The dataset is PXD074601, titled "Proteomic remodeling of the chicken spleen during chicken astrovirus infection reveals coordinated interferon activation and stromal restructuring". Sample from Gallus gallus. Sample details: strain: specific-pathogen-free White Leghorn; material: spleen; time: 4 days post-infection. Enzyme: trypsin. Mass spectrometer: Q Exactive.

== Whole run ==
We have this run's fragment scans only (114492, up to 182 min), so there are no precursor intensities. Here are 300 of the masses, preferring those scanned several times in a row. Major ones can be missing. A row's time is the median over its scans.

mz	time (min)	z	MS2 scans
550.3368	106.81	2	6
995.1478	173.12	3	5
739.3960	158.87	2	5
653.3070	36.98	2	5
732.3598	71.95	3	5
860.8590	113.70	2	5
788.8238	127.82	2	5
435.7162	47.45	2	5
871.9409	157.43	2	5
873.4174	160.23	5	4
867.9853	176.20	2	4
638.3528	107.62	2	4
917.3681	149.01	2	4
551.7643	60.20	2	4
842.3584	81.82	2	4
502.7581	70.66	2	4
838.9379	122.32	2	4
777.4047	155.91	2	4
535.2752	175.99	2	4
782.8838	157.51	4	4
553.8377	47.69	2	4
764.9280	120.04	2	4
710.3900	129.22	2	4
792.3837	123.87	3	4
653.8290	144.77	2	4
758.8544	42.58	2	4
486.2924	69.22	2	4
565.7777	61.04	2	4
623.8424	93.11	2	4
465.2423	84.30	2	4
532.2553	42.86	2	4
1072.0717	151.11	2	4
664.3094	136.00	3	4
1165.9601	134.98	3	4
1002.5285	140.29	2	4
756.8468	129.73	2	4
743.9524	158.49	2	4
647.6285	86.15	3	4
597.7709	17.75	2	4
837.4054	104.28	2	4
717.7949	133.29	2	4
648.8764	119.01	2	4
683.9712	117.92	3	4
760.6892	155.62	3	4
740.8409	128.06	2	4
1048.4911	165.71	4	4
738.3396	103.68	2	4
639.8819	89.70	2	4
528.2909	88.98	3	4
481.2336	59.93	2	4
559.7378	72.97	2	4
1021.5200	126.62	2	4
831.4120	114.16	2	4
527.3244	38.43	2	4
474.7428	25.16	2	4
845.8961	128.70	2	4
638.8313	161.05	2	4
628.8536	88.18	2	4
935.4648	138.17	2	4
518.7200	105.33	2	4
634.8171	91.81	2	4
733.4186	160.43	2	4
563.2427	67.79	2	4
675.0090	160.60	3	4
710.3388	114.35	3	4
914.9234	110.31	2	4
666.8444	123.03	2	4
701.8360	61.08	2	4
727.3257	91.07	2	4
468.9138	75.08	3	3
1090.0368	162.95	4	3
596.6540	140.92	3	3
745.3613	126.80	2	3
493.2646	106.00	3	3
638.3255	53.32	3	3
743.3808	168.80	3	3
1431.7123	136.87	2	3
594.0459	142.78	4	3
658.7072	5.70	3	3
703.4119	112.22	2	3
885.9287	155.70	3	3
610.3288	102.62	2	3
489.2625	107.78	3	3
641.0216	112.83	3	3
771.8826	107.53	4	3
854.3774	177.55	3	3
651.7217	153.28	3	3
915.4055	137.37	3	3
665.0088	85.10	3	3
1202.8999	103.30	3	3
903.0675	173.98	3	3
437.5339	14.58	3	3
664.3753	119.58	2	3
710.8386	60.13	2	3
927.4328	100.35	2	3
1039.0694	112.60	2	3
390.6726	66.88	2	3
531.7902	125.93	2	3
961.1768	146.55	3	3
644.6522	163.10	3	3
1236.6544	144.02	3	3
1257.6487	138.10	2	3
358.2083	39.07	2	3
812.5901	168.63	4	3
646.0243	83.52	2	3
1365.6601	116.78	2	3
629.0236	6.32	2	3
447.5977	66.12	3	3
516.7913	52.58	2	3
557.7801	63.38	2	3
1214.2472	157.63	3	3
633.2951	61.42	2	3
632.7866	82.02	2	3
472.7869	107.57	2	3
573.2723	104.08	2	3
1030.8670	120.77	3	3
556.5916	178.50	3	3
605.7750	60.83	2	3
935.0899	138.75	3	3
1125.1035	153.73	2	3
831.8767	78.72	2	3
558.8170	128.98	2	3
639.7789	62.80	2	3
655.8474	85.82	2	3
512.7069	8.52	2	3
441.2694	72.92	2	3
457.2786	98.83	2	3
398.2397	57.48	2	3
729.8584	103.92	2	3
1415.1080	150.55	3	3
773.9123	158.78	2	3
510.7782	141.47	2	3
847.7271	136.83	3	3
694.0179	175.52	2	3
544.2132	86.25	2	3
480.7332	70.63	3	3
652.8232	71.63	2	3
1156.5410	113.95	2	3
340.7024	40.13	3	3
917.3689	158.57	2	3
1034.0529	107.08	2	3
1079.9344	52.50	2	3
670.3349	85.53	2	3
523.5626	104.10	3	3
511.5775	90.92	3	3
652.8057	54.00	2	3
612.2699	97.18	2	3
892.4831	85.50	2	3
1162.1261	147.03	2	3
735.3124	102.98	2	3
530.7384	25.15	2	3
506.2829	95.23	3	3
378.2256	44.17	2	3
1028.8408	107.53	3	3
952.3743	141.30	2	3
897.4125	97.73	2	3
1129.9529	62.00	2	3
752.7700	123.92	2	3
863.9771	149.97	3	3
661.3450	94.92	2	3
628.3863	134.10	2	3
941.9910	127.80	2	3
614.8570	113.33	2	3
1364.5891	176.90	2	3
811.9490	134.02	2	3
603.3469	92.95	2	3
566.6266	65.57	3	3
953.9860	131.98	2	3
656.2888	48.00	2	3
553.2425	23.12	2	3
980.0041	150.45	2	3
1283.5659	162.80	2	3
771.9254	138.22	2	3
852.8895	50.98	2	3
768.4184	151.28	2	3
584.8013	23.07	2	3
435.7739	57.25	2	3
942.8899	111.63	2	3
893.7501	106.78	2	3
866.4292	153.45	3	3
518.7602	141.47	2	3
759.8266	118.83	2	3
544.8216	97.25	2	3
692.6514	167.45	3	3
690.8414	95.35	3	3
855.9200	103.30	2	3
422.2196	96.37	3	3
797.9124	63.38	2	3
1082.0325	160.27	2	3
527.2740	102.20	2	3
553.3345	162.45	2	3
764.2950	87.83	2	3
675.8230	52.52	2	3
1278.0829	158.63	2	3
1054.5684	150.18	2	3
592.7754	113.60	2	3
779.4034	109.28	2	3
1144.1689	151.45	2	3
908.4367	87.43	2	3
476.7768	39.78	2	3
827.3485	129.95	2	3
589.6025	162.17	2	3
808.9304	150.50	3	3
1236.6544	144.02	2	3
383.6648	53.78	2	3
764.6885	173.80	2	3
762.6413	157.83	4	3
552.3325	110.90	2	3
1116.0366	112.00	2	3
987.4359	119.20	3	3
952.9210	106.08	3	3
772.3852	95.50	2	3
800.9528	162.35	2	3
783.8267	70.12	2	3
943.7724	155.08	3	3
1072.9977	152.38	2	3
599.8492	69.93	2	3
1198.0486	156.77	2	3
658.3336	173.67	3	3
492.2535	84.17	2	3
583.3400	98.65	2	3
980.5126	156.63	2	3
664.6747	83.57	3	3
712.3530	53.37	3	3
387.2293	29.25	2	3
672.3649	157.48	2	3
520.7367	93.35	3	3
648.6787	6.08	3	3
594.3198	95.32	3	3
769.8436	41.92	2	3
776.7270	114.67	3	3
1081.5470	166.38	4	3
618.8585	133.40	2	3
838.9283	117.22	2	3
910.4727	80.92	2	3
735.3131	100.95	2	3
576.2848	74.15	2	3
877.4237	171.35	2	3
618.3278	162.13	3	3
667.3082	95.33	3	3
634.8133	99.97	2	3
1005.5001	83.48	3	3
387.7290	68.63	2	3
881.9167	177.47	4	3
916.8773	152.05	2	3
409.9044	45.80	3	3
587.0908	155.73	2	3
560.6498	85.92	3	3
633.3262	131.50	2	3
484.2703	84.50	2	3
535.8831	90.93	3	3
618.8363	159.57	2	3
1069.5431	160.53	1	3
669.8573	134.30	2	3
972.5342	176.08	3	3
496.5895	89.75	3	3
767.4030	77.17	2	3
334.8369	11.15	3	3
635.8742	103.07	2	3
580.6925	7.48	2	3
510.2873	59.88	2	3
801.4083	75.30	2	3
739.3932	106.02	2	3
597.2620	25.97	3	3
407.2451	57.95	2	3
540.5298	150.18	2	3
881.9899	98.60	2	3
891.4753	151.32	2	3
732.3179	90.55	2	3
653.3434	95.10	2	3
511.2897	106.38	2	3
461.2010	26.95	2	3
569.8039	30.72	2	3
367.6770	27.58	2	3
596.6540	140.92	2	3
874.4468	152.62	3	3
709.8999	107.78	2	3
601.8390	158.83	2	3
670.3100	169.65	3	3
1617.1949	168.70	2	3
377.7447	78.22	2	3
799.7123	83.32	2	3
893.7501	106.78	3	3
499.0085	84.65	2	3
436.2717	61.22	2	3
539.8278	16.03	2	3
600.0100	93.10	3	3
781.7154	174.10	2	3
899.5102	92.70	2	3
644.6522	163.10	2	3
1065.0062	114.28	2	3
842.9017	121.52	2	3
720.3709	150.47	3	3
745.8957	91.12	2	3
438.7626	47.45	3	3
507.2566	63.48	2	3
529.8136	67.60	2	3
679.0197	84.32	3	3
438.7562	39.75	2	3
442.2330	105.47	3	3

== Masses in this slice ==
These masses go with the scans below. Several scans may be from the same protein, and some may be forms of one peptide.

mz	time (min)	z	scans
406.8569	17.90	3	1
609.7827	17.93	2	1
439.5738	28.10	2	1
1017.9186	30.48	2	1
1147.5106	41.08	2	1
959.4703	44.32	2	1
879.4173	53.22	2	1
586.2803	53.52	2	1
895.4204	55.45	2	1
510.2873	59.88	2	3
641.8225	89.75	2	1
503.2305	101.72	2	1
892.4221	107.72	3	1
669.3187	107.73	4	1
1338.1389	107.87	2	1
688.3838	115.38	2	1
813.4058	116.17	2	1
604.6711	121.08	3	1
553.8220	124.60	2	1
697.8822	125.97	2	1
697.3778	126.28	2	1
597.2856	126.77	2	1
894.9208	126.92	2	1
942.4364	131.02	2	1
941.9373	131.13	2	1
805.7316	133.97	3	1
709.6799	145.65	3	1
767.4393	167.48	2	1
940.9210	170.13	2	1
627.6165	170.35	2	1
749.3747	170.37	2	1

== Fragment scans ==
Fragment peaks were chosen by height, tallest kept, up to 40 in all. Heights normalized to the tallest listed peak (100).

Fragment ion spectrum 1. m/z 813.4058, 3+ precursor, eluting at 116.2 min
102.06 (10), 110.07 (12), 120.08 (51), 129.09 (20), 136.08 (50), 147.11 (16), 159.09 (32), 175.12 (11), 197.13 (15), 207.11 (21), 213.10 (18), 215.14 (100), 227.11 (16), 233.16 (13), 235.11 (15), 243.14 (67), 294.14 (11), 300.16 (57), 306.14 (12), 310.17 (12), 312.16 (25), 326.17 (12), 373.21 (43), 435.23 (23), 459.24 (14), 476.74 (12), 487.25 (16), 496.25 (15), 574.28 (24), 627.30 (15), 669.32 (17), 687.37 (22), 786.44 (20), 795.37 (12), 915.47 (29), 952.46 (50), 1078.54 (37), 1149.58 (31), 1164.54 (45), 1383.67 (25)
Peptide candidates: no confident match
Part of the spectrum fits: EISFAYEVLSNPEK, 2+, precursor 813.41. Ions: y1 147.11, b2 243.14, y3 373.21, y4 487.25, y5 574.28, y6 687.37, y7 786.44, y8 915.47, y9 1078.54, y10 1149.58

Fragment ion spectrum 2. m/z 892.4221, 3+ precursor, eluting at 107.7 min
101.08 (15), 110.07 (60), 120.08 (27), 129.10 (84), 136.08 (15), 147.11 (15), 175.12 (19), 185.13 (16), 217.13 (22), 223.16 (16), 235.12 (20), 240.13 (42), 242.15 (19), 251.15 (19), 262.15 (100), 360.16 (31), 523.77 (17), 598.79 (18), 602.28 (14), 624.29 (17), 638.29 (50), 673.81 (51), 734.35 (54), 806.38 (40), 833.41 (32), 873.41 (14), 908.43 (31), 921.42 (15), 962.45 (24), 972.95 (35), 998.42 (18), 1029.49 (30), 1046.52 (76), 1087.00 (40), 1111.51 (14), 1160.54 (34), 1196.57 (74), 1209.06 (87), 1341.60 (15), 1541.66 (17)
Peptide candidates:
1. KEPFDLEAFYTHPHEVPYPDSR selected as M+1 (0.99)
Explained peaks: {"110.07": "immonium H", "120.08": "immonium F", "136.08": "immonium Y", "175.12": "y1", "235.12": "int. HP", "240.13": "b2-H2O", "262.15": "y2", "360.16": "y3-NH3", "598.79": "y10^2", "602.28": "int. PFDLE", "734.35": "y6", "806.38": "y20^3", "833.41": "y7", "908.43": "y15^2", "921.42": "b15^2", "962.45": "y8", "972.95": "y16^2", "1029.49": "y17^2", "1087.00": "y18^2", "1160.54": "y19^2", "1196.57": "y10", "1209.06": "y20^2"}

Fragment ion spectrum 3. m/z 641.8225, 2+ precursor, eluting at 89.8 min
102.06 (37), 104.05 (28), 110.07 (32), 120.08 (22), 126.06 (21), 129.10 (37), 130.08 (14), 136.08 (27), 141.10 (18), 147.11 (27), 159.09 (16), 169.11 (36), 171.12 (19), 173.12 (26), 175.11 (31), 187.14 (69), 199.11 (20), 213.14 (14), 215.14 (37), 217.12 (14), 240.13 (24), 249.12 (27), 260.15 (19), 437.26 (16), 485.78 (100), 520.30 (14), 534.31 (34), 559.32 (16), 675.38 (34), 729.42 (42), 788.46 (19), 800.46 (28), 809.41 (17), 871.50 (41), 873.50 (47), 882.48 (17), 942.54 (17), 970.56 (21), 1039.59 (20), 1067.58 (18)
Peptide candidates:
1. TLMQFGDTEIK (0.60)
2. other (0.40)
Explained peaks: {"102.06": "immonium E", "104.05": "immonium M", "120.08": "immonium F", "187.14": "a2", "215.14": "b2", "809.41": "y7"}

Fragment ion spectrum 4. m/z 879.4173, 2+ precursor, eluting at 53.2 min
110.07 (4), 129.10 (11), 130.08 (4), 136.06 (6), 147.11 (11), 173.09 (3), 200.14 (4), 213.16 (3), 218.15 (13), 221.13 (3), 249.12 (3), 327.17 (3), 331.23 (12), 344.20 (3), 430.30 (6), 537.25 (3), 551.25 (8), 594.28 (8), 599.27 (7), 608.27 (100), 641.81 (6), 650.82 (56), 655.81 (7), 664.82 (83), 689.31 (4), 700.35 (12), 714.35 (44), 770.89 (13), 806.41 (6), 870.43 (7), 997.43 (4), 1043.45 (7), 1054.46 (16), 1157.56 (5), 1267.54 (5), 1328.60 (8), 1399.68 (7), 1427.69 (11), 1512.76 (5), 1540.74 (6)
Peptide candidates:
1. FTIQNVGPQHDGDNSK selected as M+1 (0.80)
2. other (0.20)
Explained peaks: {"110.07": "immonium H", "129.10": "y1-H2O", "147.11": "y1", "221.13": "a2", "249.12": "b2", "344.20": "b3-H2O", "689.31": "y13-H2O^2", "997.43": "y9", "1054.46": "y10"}

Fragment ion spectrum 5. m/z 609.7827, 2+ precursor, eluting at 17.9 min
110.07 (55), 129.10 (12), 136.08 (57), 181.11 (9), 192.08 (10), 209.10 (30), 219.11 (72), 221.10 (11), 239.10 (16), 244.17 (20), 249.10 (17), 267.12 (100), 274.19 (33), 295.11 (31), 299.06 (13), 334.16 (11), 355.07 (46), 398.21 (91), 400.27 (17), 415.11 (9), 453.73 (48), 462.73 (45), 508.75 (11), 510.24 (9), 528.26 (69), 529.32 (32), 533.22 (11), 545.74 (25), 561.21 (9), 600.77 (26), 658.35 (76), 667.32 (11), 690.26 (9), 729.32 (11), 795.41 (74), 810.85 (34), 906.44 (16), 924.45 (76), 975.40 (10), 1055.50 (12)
Peptide candidates:
1. YMEHEERPK (0.99)
Explained peaks: {"110.07": "immonium H", "129.10": "y1-H2O", "136.08": "immonium Y", "244.17": "y2", "267.12": "a2", "295.11": "b2", "398.21": "y6^2", "400.27": "y3", "453.73": "y7-H2O^2", "462.73": "y7^2", "533.22": "a4", "561.21": "b4", "600.77": "prec-H2O^2", "658.35": "y5", "690.26": "b5", "795.41": "y6", "906.44": "y7-H2O", "924.45": "y7", "975.40": "b7", "1055.50": "y8"}

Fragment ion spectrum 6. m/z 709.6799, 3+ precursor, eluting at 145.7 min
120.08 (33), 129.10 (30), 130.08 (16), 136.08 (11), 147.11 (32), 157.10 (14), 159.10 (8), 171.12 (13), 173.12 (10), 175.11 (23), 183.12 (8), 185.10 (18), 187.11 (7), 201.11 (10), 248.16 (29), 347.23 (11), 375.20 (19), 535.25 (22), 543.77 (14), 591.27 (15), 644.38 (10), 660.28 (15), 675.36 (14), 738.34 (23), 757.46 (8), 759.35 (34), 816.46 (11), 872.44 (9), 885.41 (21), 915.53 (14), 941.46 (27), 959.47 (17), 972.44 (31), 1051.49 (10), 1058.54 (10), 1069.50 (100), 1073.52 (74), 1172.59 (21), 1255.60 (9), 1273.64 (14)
Peptide candidates:
1. KPVADC(+45.99)VISVPSFFTDAER (0.99)
Explained peaks: {"120.08": "immonium F", "187.11": "int. SV", "375.20": "y3", "535.25": "y9^2", "591.27": "y5", "660.28": "b6", "738.34": "y6", "759.35": "b7", "872.44": "b8", "885.41": "y7", "941.46": "b9-H2O", "959.47": "b9", "972.44": "y8", "1051.49": "y9-H2O", "1058.54": "b10", "1069.50": "y9", "1255.60": "y11"}

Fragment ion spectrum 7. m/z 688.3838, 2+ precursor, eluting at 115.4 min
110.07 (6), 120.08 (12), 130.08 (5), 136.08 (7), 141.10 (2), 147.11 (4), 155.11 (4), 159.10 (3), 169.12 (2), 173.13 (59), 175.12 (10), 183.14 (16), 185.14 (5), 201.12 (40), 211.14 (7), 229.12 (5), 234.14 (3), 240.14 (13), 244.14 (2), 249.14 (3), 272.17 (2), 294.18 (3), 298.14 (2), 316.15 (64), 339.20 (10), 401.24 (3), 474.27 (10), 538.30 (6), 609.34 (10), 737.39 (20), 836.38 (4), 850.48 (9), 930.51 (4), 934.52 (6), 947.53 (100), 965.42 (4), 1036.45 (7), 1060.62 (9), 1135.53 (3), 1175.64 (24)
Peptide candidates:
1. SIDLPIQASLYR (0.99)
Explained peaks: {"136.08": "immonium Y", "173.13": "a2", "175.12": "y1", "201.12": "b2", "229.12": "int. ID", "298.14": "b3-H2O", "316.15": "b3", "339.20": "int. PIQ", "474.27": "y8^2", "538.30": "y4", "609.34": "y5", "737.39": "y6", "850.48": "y7", "930.51": "y8-NH3", "947.53": "y8", "1060.62": "y9", "1175.64": "y10"}

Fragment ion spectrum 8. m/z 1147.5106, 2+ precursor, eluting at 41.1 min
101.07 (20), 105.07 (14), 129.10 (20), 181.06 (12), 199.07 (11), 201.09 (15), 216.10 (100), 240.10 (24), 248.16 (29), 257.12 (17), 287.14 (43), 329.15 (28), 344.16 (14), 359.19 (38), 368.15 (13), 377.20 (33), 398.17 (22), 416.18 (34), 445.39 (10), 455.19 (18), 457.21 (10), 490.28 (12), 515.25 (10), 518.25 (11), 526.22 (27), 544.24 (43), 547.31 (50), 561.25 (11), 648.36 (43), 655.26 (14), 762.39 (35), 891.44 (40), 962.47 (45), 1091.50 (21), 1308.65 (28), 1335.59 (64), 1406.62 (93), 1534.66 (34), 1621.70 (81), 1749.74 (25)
Peptide candidates:
1. SQAEQQSQADEEAENTGIETK selected as M+1 (0.99)
Explained peaks: {"101.07": "immonium Q", "129.10": "y1-H2O", "199.07": "b2-NH3", "201.09": "int. AE", "216.10": "b2", "248.16": "y2", "257.12": "int. QQ", "287.14": "b3", "329.15": "int. QAE", "359.19": "y3-H2O", "377.20": "y3", "398.17": "b4-H2O", "416.18": "b4", "490.28": "y4", "526.22": "b5-H2O", "544.24": "b5", "547.31": "y5", "648.36": "y6", "655.26": "b6-NH3", "762.39": "y7", "891.44": "y8", "962.47": "y9", "1091.50": "y10", "1335.59": "y12", "1406.62": "y13", "1534.66": "y14", "1621.70": "y15"}

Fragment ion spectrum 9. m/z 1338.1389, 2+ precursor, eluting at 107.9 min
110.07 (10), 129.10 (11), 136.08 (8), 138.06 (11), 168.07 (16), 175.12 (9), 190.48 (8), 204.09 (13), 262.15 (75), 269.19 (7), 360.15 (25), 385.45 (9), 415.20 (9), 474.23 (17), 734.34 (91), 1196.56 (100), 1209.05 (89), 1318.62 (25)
Peptide candidates:
1. KEPFDLEAFYTHPHEVPYPDSR selected as M+1 (0.90)
Explained peaks: {"110.07": "immonium H", "136.08": "immonium Y", "175.12": "y1", "262.15": "y2", "360.15": "y3-NH3", "474.23": "y4", "734.34": "y6", "1196.56": "y10", "1209.05": "y20^2"}

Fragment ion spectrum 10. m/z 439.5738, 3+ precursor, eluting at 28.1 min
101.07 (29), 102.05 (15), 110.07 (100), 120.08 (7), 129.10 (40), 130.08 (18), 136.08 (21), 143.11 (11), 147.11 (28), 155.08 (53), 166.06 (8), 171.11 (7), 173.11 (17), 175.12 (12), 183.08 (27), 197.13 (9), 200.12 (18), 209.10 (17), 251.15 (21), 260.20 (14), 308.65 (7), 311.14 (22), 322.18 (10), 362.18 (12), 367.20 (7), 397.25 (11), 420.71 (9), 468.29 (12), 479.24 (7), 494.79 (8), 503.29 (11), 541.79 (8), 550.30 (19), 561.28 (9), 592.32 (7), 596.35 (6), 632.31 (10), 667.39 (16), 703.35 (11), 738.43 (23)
Peptide candidates:
1. EAQLHAAQAHLK (0.99)
Explained peaks: {"102.05": "a1", "110.07": "immonium H", "260.20": "y2", "311.14": "b3-H2O", "397.25": "y3", "468.29": "y4", "494.79": "y9^2", "550.30": "y10-NH3^2", "561.28": "b5-H2O", "596.35": "y5", "667.39": "y6", "703.35": "b7-H2O", "738.43": "y7"}

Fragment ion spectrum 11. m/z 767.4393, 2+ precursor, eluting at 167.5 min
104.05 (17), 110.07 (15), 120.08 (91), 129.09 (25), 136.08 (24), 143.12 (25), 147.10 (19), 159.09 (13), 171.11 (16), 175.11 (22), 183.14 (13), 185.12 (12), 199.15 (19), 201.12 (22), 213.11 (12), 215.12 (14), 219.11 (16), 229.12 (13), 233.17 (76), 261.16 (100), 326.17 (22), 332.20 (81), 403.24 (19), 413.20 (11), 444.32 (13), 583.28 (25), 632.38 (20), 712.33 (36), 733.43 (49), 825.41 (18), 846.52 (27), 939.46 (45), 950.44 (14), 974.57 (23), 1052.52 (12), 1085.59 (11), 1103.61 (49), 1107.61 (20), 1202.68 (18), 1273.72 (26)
Peptide candidates:
1. LFAVEQITGMLLAK (0.99)
Explained peaks: {"104.05": "immonium M", "120.08": "immonium F", "171.11": "int. AV", "229.12": "int. VE", "233.17": "a2", "261.16": "b2", "332.20": "b3", "444.32": "y4", "632.38": "y6", "733.43": "y7", "846.52": "y8", "974.57": "y9", "1103.61": "y10", "1202.68": "y11", "1273.72": "y12"}

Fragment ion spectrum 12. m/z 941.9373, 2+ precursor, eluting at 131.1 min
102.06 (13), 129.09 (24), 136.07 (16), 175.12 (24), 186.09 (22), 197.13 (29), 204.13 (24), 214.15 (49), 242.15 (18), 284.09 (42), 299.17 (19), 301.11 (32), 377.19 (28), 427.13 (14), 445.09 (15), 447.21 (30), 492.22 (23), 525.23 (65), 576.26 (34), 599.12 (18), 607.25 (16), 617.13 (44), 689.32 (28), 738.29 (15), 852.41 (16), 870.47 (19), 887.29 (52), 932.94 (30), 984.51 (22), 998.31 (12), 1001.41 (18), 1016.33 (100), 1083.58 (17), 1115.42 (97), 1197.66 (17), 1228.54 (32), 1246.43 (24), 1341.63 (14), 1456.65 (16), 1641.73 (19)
Peptide candidates:
1. QLGQDLINC(+45.99)YIENEGK (0.99)
Explained peaks: {"102.06": "immonium E", "136.07": "immonium Y", "204.13": "y2", "214.15": "a2", "242.15": "b2", "299.17": "b3", "525.23": "b5-NH3", "576.26": "y5", "852.41": "y7", "932.94": "prec-H2O^2", "1001.41": "y8", "1228.54": "y10", "1341.63": "y11", "1456.65": "y12", "1641.73": "y14"}

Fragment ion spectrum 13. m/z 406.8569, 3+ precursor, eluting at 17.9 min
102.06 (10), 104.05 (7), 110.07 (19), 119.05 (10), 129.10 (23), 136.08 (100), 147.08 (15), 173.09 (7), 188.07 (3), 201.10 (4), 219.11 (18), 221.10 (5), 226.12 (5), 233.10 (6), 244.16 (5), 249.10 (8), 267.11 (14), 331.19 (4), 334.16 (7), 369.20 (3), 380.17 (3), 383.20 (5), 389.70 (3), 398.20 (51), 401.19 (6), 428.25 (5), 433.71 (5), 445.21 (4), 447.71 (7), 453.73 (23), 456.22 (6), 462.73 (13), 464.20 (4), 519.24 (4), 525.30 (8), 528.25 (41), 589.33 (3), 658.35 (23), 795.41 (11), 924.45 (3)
The same neutral mass as scan 5, at another charge and at about the same time. Shared peaks include that scan's y5, y6, y7 and y7^2.
Peptide candidates:
1. YMEHEERPK (0.99)
Explained peaks: {"102.06": "immonium E", "104.05": "immonium M", "110.07": "immonium H", "129.10": "y1-H2O", "136.08": "immonium Y", "267.11": "a2", "389.70": "y6-NH3^2", "453.73": "y7-H2O^2", "462.73": "y7^2", "519.24": "y8-H2O^2", "528.25": "y8^2", "658.35": "y5", "795.41": "y6", "924.45": "y7"}

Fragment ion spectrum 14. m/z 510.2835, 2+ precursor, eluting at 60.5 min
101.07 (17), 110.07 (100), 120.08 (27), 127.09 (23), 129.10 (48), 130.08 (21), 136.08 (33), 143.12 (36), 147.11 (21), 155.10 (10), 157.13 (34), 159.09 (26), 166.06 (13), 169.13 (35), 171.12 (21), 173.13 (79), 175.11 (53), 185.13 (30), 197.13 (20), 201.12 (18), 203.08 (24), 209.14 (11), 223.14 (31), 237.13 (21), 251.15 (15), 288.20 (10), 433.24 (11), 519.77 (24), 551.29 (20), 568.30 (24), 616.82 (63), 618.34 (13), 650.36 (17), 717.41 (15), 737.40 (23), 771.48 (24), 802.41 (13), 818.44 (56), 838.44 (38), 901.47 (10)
Peptide candidates:
1. AMVVASVVDK selected as M+1 (0.70)
2. other (0.30)
Explained peaks: {"147.11": "y1", "203.08": "b2", "618.34": "y6", "717.41": "y7"}

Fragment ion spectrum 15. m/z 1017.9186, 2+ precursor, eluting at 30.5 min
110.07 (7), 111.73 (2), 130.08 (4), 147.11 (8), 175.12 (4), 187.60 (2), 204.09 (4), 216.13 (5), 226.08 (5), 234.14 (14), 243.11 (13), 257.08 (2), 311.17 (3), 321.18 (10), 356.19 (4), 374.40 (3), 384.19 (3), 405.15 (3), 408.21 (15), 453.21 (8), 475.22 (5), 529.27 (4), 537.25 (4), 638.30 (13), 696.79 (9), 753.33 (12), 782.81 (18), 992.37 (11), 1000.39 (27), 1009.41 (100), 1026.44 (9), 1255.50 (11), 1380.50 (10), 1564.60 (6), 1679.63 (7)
Peptide candidates:
1. QNIDGDHNDAAMDTESSSK (0.99)
Explained peaks: {"110.07": "immonium H", "130.08": "y1-NH3", "147.11": "y1", "216.13": "y2-H2O", "226.08": "b2-NH3", "234.14": "y2", "243.11": "b2", "321.18": "y3", "356.19": "b3", "408.21": "y4", "453.21": "b4-H2O", "537.25": "y5", "638.30": "y6", "696.79": "y13^2", "753.33": "y7", "782.81": "y15^2", "992.37": "b9-NH3", "1009.41": "b9", "1026.44": "y10", "1255.50": "y12", "1380.50": "b13-NH3", "1679.63": "y16"}

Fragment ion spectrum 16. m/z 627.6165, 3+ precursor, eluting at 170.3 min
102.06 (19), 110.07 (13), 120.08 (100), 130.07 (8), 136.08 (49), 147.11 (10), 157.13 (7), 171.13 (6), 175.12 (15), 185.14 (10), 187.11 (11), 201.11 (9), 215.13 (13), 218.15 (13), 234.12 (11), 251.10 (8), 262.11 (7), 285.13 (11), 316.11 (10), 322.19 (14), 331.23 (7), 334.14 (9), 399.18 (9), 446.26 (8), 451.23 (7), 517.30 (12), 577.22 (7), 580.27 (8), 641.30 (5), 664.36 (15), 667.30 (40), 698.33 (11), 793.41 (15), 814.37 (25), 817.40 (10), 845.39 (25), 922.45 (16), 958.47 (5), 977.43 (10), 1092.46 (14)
Peptide candidates:
1. NFDEALVDYFSEEFR (0.99)
Explained peaks: {"102.06": "immonium E", "120.08": "immonium F", "136.08": "immonium Y", "175.12": "y1", "234.12": "a2", "316.11": "int. DEA", "322.19": "y2", "399.18": "y6-NH3^2", "451.23": "y3", "577.22": "b5", "580.27": "y4", "667.30": "y5", "814.37": "y6", "977.43": "y7", "1092.46": "y8"}
Likely also present: FHNLEGFLEEFADIAK, 3+, precursor 627.31. Ions: y1 147.11, y2 218.15, b2 285.13, y3 331.23, y5 517.30, b5 641.30, y6 664.36, b6 698.33, y7 793.41, b7 845.39, y8 922.45, b8 958.47

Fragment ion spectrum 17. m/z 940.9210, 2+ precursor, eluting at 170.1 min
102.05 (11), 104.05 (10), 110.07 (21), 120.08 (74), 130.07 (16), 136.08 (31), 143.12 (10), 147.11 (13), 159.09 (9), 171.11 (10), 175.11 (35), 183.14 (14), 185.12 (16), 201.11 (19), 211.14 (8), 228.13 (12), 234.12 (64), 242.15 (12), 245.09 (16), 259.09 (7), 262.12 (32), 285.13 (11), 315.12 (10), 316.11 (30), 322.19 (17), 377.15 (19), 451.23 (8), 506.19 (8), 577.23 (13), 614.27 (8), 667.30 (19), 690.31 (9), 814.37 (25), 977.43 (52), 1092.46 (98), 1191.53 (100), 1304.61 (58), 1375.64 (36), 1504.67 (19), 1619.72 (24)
The same neutral mass as scan 16, at another charge and at about the same time. Shared peaks include that scan's b5, y2, y3, y5, y6, y7 and y8.
Peptide candidates:
1. NFDEALVDYFSEEFR (0.99)
Explained peaks: {"102.05": "immonium E", "120.08": "immonium F", "136.08": "immonium Y", "234.12": "a2", "259.09": "int. EE", "262.12": "b2", "316.11": "int. DEA", "322.19": "y2", "377.15": "b3", "451.23": "y3", "506.19": "b4", "577.23": "b5", "667.30": "y5", "690.31": "b6", "814.37": "y6", "977.43": "y7", "1092.46": "y8", "1191.53": "y9", "1304.61": "y10", "1375.64": "y11", "1619.72": "y13"}

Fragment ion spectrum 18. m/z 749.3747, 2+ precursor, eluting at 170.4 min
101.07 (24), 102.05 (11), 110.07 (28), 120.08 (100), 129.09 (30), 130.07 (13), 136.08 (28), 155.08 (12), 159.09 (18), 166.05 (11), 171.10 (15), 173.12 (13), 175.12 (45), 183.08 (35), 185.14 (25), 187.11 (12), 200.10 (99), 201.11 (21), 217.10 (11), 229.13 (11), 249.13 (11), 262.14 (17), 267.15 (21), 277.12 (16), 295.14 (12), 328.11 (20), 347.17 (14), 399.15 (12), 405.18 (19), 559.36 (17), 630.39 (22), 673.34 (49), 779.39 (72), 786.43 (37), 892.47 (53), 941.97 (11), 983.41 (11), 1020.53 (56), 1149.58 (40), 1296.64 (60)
Peptide candidates:
1. AQFEQLC(+45.99)AALLSR selected as M+2 (0.99)
Explained peaks: {"101.07": "immonium Q", "120.08": "immonium F", "175.12": "y1", "183.08": "b2-NH3", "200.10": "b2", "277.12": "int. FE", "347.17": "b3", "405.18": "int. QFE", "559.36": "y5", "630.39": "y6", "779.39": "y7", "892.47": "y8", "1020.53": "y9", "1149.58": "y10", "1296.64": "y11"}

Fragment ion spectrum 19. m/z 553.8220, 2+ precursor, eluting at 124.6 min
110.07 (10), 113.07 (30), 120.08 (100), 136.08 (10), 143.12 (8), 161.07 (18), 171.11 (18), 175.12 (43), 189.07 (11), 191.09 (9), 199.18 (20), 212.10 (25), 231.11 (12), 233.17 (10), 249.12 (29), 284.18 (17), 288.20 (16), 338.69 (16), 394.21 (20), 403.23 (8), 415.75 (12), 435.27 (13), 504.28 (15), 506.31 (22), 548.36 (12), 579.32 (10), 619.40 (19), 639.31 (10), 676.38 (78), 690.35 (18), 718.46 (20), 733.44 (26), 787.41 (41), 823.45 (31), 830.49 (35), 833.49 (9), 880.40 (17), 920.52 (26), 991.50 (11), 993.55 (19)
Peptide candidates:
1. IGIFPSAFVR (0.95)
Explained peaks: {"120.08": "immonium F", "143.12": "a2", "171.11": "b2", "175.12": "y1", "338.69": "y6^2", "579.32": "y5", "676.38": "y6", "823.45": "y7", "993.55": "y9"}

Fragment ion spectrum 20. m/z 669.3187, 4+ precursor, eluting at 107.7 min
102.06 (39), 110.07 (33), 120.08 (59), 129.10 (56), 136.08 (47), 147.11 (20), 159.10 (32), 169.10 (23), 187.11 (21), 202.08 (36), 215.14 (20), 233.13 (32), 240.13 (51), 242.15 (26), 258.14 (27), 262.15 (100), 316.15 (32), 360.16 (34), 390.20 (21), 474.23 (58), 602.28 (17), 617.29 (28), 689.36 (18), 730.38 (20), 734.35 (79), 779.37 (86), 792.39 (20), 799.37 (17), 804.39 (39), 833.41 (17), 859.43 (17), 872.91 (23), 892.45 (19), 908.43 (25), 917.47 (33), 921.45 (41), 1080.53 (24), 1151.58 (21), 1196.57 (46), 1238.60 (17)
Peptide candidates:
1. KEPFDLEAFYTHPHEVPYPDSR (0.90)
Explained peaks: {"102.06": "immonium E", "110.07": "immonium H", "120.08": "immonium F", "136.08": "immonium Y", "169.10": "b3-H2O^2", "240.13": "b2-H2O", "262.15": "y2", "474.23": "y4", "602.28": "int. PFDLE", "617.29": "b5", "730.38": "b6", "734.35": "y6", "779.37": "b13-H2O^2", "799.37": "y13^2", "833.41": "y7", "859.43": "b7", "872.91": "y14^2", "908.43": "y15^2", "1196.57": "y10"}

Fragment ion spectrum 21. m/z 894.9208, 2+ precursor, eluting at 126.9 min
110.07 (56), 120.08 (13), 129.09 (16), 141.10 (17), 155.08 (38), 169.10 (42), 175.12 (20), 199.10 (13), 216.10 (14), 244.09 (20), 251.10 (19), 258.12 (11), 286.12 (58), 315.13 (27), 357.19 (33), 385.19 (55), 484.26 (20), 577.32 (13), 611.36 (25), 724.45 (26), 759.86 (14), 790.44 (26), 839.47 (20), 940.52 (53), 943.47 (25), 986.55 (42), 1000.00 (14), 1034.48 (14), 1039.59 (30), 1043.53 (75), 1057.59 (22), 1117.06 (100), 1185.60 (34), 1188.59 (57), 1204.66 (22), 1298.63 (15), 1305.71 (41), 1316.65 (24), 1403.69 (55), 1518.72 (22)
Peptide candidates:
1. AADGASQC(+45.99)VTDISHLVR (0.99)
Explained peaks: {"110.07": "immonium H", "175.12": "y1", "216.10": "int. GAS", "244.09": "int. ADG", "315.13": "b4", "611.36": "y5", "724.45": "y6", "839.47": "y7", "940.52": "y8", "1039.59": "y9", "1188.59": "y10", "1298.63": "y11-H2O", "1316.65": "y11", "1403.69": "y12"}

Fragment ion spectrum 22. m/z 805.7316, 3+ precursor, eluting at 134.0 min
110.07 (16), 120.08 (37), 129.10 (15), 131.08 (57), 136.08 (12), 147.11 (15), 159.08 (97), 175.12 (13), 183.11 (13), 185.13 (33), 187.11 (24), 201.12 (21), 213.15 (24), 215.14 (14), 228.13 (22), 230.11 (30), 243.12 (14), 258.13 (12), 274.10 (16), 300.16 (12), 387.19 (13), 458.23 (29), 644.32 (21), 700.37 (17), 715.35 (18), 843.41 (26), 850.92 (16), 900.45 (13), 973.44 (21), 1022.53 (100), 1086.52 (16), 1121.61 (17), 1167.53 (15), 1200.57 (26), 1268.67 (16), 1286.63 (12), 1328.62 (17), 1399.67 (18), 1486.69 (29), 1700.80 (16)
Peptide candidates:
1. SAASGELVTLSAQNLEEAWSHSK (0.99)
Explained peaks: {"110.07": "immonium H", "129.10": "y1-H2O", "131.08": "a2", "147.11": "y1", "159.08": "b2", "274.10": "int. SGE", "300.16": "int. GEL", "387.19": "int. SGEL", "458.23": "y4", "644.32": "y5", "715.35": "b8", "850.92": "y15^2", "900.45": "y16^2", "973.44": "y8", "1086.52": "y9", "1200.57": "y10", "1328.62": "y11", "1399.67": "y12", "1486.69": "y13", "1700.80": "b17"}

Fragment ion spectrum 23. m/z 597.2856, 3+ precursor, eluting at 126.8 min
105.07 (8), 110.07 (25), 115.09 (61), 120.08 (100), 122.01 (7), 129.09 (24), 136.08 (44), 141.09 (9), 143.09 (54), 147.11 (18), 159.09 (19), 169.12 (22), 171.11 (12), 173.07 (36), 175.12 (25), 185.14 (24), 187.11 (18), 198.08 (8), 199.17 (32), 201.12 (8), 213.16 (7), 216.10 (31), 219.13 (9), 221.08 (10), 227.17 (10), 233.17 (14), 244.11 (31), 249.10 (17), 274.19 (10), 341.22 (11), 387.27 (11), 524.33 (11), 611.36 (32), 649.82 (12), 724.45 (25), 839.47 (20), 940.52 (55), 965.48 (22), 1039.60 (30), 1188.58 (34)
Peptide candidates:
1. AADGASQC(+45.99)VTDISHLVR selected as M+1 (0.99)
Explained peaks: {"110.07": "immonium H", "115.09": "a2", "175.12": "y1", "216.10": "int. GAS", "274.19": "y2", "387.27": "y3", "524.33": "y4", "611.36": "y5", "649.82": "y11-H2O^2", "724.45": "y6", "839.47": "y7", "940.52": "y8", "1039.60": "y9", "1188.58": "y10"}

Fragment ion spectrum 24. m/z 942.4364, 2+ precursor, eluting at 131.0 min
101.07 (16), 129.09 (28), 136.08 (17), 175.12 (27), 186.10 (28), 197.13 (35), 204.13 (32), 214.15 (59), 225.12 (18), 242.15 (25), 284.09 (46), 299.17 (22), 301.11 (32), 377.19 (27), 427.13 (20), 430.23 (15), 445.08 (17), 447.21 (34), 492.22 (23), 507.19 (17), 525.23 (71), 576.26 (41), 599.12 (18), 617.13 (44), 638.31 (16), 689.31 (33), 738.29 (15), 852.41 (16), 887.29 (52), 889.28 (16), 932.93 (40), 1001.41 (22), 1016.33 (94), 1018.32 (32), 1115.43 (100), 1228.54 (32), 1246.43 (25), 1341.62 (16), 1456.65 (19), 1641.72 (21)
Peptide candidates:
1. QLGQDLINC(+45.99)YIENEGK selected as M+1 (0.99)
Explained peaks: {"101.07": "a1", "136.08": "immonium Y", "214.15": "a2", "225.12": "b2-NH3", "242.15": "b2", "299.17": "b3", "301.11": "int. GQD", "447.21": "y4", "525.23": "b5-NH3", "576.26": "y5", "638.31": "b6-NH3", "852.41": "y7", "932.93": "prec-H2O^2", "1001.41": "y8", "1115.43": "y9", "1228.54": "y10", "1341.62": "y11", "1456.65": "y12", "1641.72": "y14"}

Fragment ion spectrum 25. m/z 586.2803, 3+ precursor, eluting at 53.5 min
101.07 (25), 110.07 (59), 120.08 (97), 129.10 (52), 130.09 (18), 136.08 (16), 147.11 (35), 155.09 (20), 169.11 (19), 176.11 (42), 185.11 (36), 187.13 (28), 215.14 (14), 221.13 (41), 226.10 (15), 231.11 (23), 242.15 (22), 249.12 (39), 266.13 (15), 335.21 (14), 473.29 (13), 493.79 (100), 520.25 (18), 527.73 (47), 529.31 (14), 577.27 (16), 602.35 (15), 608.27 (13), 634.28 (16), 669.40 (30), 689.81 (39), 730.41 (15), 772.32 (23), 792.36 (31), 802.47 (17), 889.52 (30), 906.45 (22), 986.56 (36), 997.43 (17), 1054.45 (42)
Peptide candidates:
1. FTIQNVGPQHDGDNSK (0.90)
Explained peaks: {"110.07": "immonium H", "120.08": "immonium F", "130.09": "y1-NH3", "147.11": "y1", "221.13": "a2", "231.11": "b2-H2O", "266.13": "int. QH", "527.73": "y10^2", "577.27": "y11^2", "634.28": "y12^2", "689.81": "y13-NH3^2", "772.32": "y7", "997.43": "y9", "1054.45": "y10"}

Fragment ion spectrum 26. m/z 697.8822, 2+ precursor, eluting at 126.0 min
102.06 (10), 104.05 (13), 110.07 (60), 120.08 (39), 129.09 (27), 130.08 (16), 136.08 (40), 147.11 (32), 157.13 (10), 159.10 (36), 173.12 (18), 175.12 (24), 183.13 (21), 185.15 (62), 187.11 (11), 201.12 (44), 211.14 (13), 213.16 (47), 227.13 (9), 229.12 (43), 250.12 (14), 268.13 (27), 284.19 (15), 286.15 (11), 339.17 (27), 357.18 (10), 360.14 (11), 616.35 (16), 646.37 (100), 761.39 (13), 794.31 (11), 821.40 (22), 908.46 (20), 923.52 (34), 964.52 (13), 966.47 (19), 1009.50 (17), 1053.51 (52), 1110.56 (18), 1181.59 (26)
Peptide candidates:
1. VLATTFDPFLGGR selected as M+1 (0.99)
Explained peaks: {"120.08": "immonium F", "175.12": "y1", "213.16": "b2", "646.37": "y6", "761.39": "y7", "908.46": "y8", "1009.50": "y9", "1110.56": "y10", "1181.59": "y11"}

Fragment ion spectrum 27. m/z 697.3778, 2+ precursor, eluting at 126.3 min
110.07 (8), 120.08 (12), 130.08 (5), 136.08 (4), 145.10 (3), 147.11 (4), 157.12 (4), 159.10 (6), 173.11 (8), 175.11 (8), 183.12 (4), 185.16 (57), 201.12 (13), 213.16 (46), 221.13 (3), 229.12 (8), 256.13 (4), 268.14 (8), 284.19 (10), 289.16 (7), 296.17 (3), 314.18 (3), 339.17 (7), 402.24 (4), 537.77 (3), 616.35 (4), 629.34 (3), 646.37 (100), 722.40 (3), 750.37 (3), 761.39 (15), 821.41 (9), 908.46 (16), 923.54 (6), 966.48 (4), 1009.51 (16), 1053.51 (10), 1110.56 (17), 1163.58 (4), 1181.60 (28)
Peptide candidates:
1. VLATTFDPFLGGR (0.99)
Explained peaks: {"120.08": "immonium F", "213.16": "b2", "284.19": "b3", "289.16": "y3", "629.34": "y6-NH3", "646.37": "y6", "761.39": "y7", "908.46": "y8", "1009.51": "y9", "1110.56": "y10", "1163.58": "y11-H2O", "1181.60": "y11"}

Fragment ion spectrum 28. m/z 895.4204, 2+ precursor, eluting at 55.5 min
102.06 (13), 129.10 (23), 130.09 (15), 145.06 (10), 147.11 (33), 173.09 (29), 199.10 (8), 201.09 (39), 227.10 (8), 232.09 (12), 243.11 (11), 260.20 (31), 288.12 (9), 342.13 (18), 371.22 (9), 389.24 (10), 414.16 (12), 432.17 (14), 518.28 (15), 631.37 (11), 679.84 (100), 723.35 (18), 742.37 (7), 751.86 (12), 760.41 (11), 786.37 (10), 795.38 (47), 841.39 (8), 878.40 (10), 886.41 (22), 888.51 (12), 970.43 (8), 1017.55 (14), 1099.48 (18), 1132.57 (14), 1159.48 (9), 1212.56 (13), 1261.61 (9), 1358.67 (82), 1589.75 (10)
Peptide candidates:
1. AESGSPEDEKEIEELK (0.99)
Explained peaks: {"102.06": "immonium E", "129.10": "y1-H2O", "130.09": "y1-NH3", "145.06": "int. SG", "147.11": "y1", "173.09": "a2", "201.09": "b2", "227.10": "int. PE", "232.09": "int. SGS", "260.20": "y2", "288.12": "b3", "342.13": "int. PED", "371.22": "y3-H2O", "389.24": "y3", "414.16": "b5-H2O", "432.17": "b5", "518.28": "y4", "679.84": "y11^2", "723.35": "y12^2", "751.86": "y13^2", "760.41": "y6", "786.37": "y14-H2O^2", "795.38": "y14^2", "886.41": "prec-H2O^2", "1017.55": "y8", "1132.57": "y9", "1159.48": "b11", "1261.61": "y10", "1358.67": "y11", "1589.75": "y14"}

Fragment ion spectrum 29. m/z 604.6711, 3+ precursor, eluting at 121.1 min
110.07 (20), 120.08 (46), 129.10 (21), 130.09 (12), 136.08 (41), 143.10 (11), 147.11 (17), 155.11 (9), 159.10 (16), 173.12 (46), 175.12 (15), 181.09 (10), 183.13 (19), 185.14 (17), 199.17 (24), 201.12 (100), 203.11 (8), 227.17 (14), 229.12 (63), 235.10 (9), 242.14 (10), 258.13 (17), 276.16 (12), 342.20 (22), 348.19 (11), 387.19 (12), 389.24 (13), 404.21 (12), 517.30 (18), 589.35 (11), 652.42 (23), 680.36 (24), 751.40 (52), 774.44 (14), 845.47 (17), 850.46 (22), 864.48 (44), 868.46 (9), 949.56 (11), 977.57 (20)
Peptide candidates:
1. VNIHGLFSVANASIIEK (0.90)
Explained peaks: {"110.07": "immonium H", "120.08": "immonium F", "130.09": "y1-NH3", "147.11": "y1", "276.16": "y2", "348.19": "int. LFS", "389.24": "y3", "589.35": "y5", "774.44": "y7", "845.47": "y8", "850.46": "b8-H2O", "868.46": "b8"}
Likely also present: DIILAYLQEK, 2+, precursor 603.34. Ions: b2 229.12, b3 342.20, y3 404.21, y4 517.30, y5 680.36, y6 751.40, y7 864.48, y8 977.57

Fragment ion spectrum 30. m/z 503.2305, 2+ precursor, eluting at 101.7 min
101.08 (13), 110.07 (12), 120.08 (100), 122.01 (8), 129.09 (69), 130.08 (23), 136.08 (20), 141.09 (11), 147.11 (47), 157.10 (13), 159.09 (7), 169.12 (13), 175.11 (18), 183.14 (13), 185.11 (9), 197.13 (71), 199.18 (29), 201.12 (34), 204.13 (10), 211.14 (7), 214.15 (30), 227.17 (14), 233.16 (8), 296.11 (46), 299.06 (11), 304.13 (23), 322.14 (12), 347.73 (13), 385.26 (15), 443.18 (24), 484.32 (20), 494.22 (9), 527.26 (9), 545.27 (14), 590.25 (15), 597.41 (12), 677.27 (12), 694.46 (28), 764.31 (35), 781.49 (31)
Peptide candidates:
1. QISSFFC(+45.99)K (0.99)
Explained peaks: {"120.08": "immonium F", "214.15": "a2", "296.11": "y2", "322.14": "int. SSF", "443.18": "y3", "494.22": "prec-H2O^2", "545.27": "b5-H2O", "590.25": "y4", "677.27": "y5", "764.31": "y6"}

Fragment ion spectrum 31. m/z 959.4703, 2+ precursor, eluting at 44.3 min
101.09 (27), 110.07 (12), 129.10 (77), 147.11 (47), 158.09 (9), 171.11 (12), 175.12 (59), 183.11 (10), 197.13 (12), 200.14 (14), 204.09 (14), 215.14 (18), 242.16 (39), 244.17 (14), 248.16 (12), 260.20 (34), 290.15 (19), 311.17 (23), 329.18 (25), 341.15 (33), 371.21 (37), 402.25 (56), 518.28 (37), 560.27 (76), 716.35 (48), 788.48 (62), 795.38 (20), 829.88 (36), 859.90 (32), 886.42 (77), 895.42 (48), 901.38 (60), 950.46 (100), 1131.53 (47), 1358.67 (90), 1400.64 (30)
Compared with scan 28, this peptide measures about 128.10 Da heavier. The peaks in common include that scan's y1, y2, y4, y11 and y14^2. Shifted by that mass: scan 28's b2 to 329.18 (b3 here), b5 to 560.27 (b6 here).
Peptide candidates:
1. KAESGSPEDEKEIEELK (0.99)
Explained peaks: {"129.10": "y1-H2O", "147.11": "y1", "183.11": "b2-NH3", "200.14": "b2", "260.20": "y2", "311.17": "b3-H2O", "329.18": "b3", "518.28": "y4", "560.27": "b6", "795.38": "y14^2", "829.88": "b15^2", "859.90": "y15^2", "886.42": "b16^2", "895.42": "y16^2", "901.38": "b9", "950.46": "prec-H2O^2", "1358.67": "y11", "1400.64": "b13"}

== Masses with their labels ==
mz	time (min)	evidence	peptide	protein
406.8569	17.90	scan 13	YMEHEERPK	Heat shock 70 kDa protein 4L (Q5F3J8)
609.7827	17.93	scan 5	YMEHEERPK	Heat shock 70 kDa protein 4L (Q5F3J8)
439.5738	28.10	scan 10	EAQLHAAQAHLK	NASP
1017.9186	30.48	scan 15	QNIDGDHNDAAMDTESSSK	Heat shock 70 kDa protein 4L (Q5F3J8)
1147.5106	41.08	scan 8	SQAEQQSQADEEAENTGIETK selected as M+1	Heat shock 70 kDa protein 4L (Q5F3J8)
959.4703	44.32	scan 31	KAESGSPEDEKEIEELK	NASP
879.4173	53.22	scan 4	FTIQNVGPQHDGDNSK selected as M+1 (uncertain)	Heat shock 70 kDa protein 4L (Q5F3J8), if the peptide is right
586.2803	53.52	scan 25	FTIQNVGPQHDGDNSK	Heat shock 70 kDa protein 4L (Q5F3J8)
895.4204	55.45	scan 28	AESGSPEDEKEIEELK	NASP
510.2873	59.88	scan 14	AMVVASVVDK selected as M+1 (uncertain)	NCF2, if the peptide is right
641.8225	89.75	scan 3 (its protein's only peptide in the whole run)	TLMQFGDTEIK (uncertain)	HSPA12A, if the peptide is right (rests on one peptide)
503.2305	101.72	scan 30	QISSFFC(+45.99)K	Heat shock 70 kDa protein 4L (Q5F3J8)
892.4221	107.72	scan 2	KEPFDLEAFYTHPHEVPYPDSR selected as M+1	Heat shock 70 kDa protein 4L (Q5F3J8)
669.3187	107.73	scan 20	KEPFDLEAFYTHPHEVPYPDSR	Heat shock 70 kDa protein 4L (Q5F3J8)
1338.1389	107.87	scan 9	KEPFDLEAFYTHPHEVPYPDSR selected as M+1	Heat shock 70 kDa protein 4L (Q5F3J8)
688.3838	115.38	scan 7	SIDLPIQASLYR	Heat shock 70 kDa protein 4L (Q5F3J8)
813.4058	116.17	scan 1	unassigned	-
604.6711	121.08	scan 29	VNIHGLFSVANASIIEK	Heat shock 70 kDa protein 4L (Q5F3J8)
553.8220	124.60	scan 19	IGIFPSAFVR	NCF2
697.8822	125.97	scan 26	VLATTFDPFLGGR selected as M+1	Heat shock 70 kDa protein 4L (Q5F3J8)
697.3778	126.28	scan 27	VLATTFDPFLGGR	Heat shock 70 kDa protein 4L (Q5F3J8)
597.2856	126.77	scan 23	AADGASQC(+45.99)VTDISHLVR selected as M+1	NASP
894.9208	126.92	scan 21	AADGASQC(+45.99)VTDISHLVR	NASP
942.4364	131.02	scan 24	QLGQDLINC(+45.99)YIENEGK selected as M+1	Heat shock 70 kDa protein 4L (Q5F3J8)
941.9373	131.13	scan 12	QLGQDLINC(+45.99)YIENEGK	Heat shock 70 kDa protein 4L (Q5F3J8)
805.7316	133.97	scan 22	SAASGELVTLSAQNLEEAWSHSK	NCF2
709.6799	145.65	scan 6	KPVADC(+45.99)VISVPSFFTDAER	Heat shock 70 kDa protein 4L (Q5F3J8)
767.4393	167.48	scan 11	LFAVEQITGMLLAK	Heat shock 70 kDa protein 4L (Q5F3J8)
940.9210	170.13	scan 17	NFDEALVDYFSEEFR	Heat shock 70 kDa protein 4L (Q5F3J8)
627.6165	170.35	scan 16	NFDEALVDYFSEEFR	Heat shock 70 kDa protein 4L (Q5F3J8)
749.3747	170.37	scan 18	AQFEQLC(+45.99)AALLSR selected as M+2	Heat shock 70 kDa protein 4L (Q5F3J8)

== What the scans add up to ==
- Scans 2, 5, 6, 7, 8, 9, 11, 12, 13, 15, 16, 17, 18, 20, 24, 25, 26, 27, 29 and 30: 14 peptides of Heat shock 70 kDa protein 4L (RCJMB04_15d24, Q5F3J8). These scans cover residues 111-124, 135-153, 222-249, 304-316, 353-360, 437-458, 462-477, 484-519, 541-561, 582-609 and 695-703 of its 843 residues. Scan 4 may belong here too.
- Scans 10, 21, 23, 28 and 31: 4 peptides of Nuclear autoantigenic sperm protein (NASP, A0A8V1A5R8). These scans cover residues 480-491, 571-587 and 642-658 of its 721 residues.
- Scans 19 and 22: 2 peptides of Neutrophil cytosolic factor 2 (NCF2, A0A8V0YDM1). These scans cover residues 400-422 and 500-509 of its 516 residues. Scan 14 may belong here too.